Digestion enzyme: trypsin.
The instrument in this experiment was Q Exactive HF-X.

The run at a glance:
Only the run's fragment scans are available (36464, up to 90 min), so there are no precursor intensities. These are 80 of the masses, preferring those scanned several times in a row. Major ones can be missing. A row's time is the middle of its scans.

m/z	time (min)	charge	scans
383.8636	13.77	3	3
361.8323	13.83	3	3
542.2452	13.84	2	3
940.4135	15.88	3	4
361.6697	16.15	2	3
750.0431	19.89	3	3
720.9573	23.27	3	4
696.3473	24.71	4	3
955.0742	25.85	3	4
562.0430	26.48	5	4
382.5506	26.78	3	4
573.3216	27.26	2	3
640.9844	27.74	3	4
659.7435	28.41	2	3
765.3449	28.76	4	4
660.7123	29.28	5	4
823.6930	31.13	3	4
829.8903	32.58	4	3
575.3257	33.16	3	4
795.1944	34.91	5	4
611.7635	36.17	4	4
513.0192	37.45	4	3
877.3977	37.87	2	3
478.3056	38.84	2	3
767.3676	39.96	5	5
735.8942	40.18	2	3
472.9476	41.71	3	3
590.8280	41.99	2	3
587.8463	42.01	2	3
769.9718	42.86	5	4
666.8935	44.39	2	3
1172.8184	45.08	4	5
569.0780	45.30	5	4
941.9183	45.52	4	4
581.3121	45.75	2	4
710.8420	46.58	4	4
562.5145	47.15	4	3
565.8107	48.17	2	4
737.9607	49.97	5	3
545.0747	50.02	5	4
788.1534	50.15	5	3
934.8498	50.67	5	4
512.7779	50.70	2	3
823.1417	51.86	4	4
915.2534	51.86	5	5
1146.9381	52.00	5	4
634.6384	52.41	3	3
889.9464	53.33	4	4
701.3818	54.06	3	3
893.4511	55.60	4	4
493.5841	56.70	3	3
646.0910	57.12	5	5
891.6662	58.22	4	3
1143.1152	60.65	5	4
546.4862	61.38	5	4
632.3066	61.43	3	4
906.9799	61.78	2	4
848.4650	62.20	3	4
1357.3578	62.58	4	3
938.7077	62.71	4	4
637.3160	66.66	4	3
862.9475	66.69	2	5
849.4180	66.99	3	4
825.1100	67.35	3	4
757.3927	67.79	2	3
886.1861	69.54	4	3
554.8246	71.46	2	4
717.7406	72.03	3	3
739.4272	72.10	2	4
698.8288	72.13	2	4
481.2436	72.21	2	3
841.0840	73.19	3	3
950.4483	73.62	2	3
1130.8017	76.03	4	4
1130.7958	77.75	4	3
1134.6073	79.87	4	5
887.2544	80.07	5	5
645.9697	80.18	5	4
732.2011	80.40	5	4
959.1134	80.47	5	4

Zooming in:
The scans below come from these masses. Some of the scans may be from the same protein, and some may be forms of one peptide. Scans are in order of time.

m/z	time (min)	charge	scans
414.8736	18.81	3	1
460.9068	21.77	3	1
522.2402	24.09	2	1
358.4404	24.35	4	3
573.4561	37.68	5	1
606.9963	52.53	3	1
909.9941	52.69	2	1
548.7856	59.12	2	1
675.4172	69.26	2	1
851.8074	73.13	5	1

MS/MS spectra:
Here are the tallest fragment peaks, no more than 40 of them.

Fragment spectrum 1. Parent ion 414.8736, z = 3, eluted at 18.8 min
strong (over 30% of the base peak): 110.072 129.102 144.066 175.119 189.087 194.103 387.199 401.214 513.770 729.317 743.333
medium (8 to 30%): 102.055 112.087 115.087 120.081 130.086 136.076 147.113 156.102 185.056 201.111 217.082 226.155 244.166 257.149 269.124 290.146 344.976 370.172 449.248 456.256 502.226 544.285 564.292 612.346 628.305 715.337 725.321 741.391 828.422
Ranked matches: none found

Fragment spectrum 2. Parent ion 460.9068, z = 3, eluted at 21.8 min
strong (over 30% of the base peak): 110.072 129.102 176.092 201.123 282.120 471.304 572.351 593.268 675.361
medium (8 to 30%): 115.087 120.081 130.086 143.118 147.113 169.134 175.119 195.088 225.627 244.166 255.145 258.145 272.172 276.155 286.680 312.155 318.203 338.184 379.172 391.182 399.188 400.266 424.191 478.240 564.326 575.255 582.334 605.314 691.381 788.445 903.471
Ranked matches:
* ASRYDLGWERK, highly likely, 90%
What each peak is: 147.113: y1, 675.361: y5, 338.184: y5^2, 788.445: y6, 903.471: y7, 478.240: b4, 593.268: b5, 129.102: y1-H2O, 130.086: y1-NH3, 575.255: b5-H2O

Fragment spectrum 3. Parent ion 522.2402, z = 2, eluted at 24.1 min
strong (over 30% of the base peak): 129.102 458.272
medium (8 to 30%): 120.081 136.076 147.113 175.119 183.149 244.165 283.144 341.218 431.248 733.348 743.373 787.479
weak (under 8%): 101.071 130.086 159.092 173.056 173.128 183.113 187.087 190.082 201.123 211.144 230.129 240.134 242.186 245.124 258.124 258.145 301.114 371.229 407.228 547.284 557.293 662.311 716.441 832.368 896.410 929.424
Ranked matches:
* NGEWSEPPK, highly likely, 90%
What each peak is: 147.113: y1, 244.165: y2, 341.218: y3, 557.293: y5, 743.373: y6, 301.114: b3, 129.102: y1-H2O, 130.086: y1-NH3, 159.092: imm W

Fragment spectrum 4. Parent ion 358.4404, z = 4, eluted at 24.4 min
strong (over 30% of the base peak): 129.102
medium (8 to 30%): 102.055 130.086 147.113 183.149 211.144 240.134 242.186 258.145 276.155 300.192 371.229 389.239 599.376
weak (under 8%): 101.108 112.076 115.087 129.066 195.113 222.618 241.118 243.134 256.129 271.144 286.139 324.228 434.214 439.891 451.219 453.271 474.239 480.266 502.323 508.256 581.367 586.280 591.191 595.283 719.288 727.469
Ranked matches:
* YYDFKNPIIEK picked at isotope +1, highly likely, 90%
What each peak is: 147.113: y1, 276.155: y2, 389.239: y3, 502.323: y4, 599.376: y5, 300.192: y5^2, 129.102: y1-H2O, 130.086: y1-NH3, 258.145: y2-H2O, 371.229: y3-H2O, 581.367: y5-H2O, 324.228: internal-PII, 453.271: internal-PIIE, 101.108: imm K, 102.055: imm E

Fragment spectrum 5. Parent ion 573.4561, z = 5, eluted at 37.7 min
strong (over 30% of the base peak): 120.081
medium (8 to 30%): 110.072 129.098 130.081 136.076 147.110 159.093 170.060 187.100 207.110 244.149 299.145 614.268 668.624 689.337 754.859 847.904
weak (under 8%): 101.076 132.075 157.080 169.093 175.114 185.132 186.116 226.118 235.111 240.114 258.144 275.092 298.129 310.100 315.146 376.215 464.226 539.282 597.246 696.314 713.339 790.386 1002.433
Ranked matches:
* WQEGDTYTC(cam)VVM(ox)HEALHNHYTQK, highly likely, 85%
* W(ox)QEGDTYTC(cam)VVMHEALHNHYTQK, less likely, 5%
The peaks do not settle the modification site.
What each peak is (best match): 376.215: y3, 539.282: y4, 226.118: y5^3, 790.386: y6, 464.226: y7^2, 689.337: y11^2, 315.146: b2, 258.144: y2-NH3, 110.072: imm H, 136.076: imm Y, 159.093: imm W

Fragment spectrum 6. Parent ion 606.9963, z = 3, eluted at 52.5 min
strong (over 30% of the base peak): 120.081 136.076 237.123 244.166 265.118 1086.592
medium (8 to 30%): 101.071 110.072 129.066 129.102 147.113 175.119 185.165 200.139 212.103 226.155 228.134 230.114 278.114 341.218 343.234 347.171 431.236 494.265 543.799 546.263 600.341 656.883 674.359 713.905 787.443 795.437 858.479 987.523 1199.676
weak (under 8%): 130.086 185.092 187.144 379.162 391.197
Ranked matches:
* GATYNIIVEAVK(me)DQQR, about even, 40%
* anything else, about even, 60%
What each peak is: 175.119: y1, 431.236: y3, 546.263: y4, 787.443: y6, 858.479: y7, 987.523: y8, 494.265: y8^2, 1086.592: y9, 543.799: y9^2, 1199.676: y10, 600.341: y10^2, 656.883: y11^2, 713.905: y12^2, 795.437: y13^2, 129.066: b2, 230.114: b3, 212.103: b3-H2O, 101.071: a2, 200.139: internal-NI-CO, 228.134: internal-NI, 237.123: internal-TY-CO, 265.118: internal-TY, 278.114: internal-YN, 341.218: internal-NII, 379.162: internal-TYN, 391.197: internal-YNI, 136.076: imm Y

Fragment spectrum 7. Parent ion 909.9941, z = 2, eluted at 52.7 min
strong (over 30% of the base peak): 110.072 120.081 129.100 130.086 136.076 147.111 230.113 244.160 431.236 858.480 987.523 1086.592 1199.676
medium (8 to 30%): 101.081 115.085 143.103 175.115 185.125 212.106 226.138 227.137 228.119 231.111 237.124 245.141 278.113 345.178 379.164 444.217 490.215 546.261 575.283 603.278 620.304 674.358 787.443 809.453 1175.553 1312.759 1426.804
Ranked matches:
* GATYNIIVEAVK(me)DQQR, about even, 45%
* GATYNIIVEAVKD(me)QQR, less likely, 5%
* anything else, about even, 50%
The peaks do not settle the modification site.
What each peak is (best match): 431.236: y3, 546.261: y4, 787.443: y6, 858.480: y7, 987.523: y8, 1086.592: y9, 1199.676: y10, 1312.759: y11, 1426.804: y12, 230.113: b3, 620.304: b6, 212.106: b3-H2O, 603.278: b6-NH3, 278.113: internal-YN, 379.164: internal-TYN, 136.076: imm Y

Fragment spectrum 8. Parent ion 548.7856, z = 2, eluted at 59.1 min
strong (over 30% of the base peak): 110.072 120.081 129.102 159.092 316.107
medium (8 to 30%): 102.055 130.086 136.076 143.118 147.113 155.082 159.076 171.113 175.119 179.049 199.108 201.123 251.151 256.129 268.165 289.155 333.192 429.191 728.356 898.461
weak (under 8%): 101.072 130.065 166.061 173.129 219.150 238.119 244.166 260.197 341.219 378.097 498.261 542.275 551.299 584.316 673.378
Ranked matches:
* TPGIWLLHC(cam), almost certain, 99%
What each peak is: 179.049: y1, 316.107: y2, 429.191: y3, 542.275: y4, 728.356: y5, 898.461: y7, 498.261: y8^2, 199.108: b2, 256.129: b3, 238.119: b3-H2O, 171.113: a2, 155.082: internal-PG, 251.151: internal-LH, 268.165: internal-PGI, 110.072: imm H, 159.092: imm W

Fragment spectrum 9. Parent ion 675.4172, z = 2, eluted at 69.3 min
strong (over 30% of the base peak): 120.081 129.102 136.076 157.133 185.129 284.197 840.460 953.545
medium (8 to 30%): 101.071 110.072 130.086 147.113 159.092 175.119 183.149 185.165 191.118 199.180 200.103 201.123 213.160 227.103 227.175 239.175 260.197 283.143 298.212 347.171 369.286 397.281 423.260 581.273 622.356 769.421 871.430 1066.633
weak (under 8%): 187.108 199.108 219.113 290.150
Ranked matches:
* ILGLLDAHLKTR, more likely than not, 75%
* anything else, less likely, 25%
What each peak is: 175.119: y1, 840.460: y7, 953.545: y8, 1066.633: y9, 227.175: b2, 284.197: b3, 397.281: b4, 199.180: a2, 369.286: a4, 110.072: imm H

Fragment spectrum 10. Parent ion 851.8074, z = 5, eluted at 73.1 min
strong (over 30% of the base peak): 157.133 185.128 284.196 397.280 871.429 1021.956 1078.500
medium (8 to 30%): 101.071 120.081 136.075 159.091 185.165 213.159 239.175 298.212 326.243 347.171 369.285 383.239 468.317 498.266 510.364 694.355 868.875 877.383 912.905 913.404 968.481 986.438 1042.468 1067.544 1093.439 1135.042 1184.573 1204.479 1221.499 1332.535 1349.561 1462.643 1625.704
Ranked matches:
* GNM(ox)KFSVAIQTC(cam)LITPAEGPVVTAQYEC(cys)LGC(cam)VHPISTK, less likely, 15%
* C(cam)LGGRSPKSQDSYPVSPRPFSSPSMSPSHGMNIHNLASGK, less likely, 10%
* anything else, more likely than not, 75%
Another sequence also explains some of the peaks.
What each peak is (best match): 1462.643: y12, 1625.704: y13, 877.383: y14^2, 912.905: y15^2, 868.875: y14-NH3^2, 101.071: imm Q, 120.081: imm F, 136.075: imm Y, 913.404: y15^2+i

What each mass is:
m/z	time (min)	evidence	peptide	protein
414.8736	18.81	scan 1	no label	-
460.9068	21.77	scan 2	ASRYDLGWERK	-
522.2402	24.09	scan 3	NGEWSEPPK	-
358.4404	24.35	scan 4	YYDFKNPIIEK picked at isotope +1	-
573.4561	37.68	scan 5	WQEGDTYTC(cam)VVM(ox)HEALHNHYTQK (site uncertain)	-
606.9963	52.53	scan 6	GATYNIIVEAVK(me)DQQR (only a guess)	-
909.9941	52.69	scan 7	GATYNIIVEAVK(me)DQQR (only a guess)	-
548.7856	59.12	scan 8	TPGIWLLHC(cam)	CP
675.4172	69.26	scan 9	ILGLLDAHLKTR (uncertain)	-
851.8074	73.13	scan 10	GNM(ox)KFSVAIQTC(cam)LITPAEGPVVTAQYEC(cys)LGC(cam)VHPISTK (only a guess)	-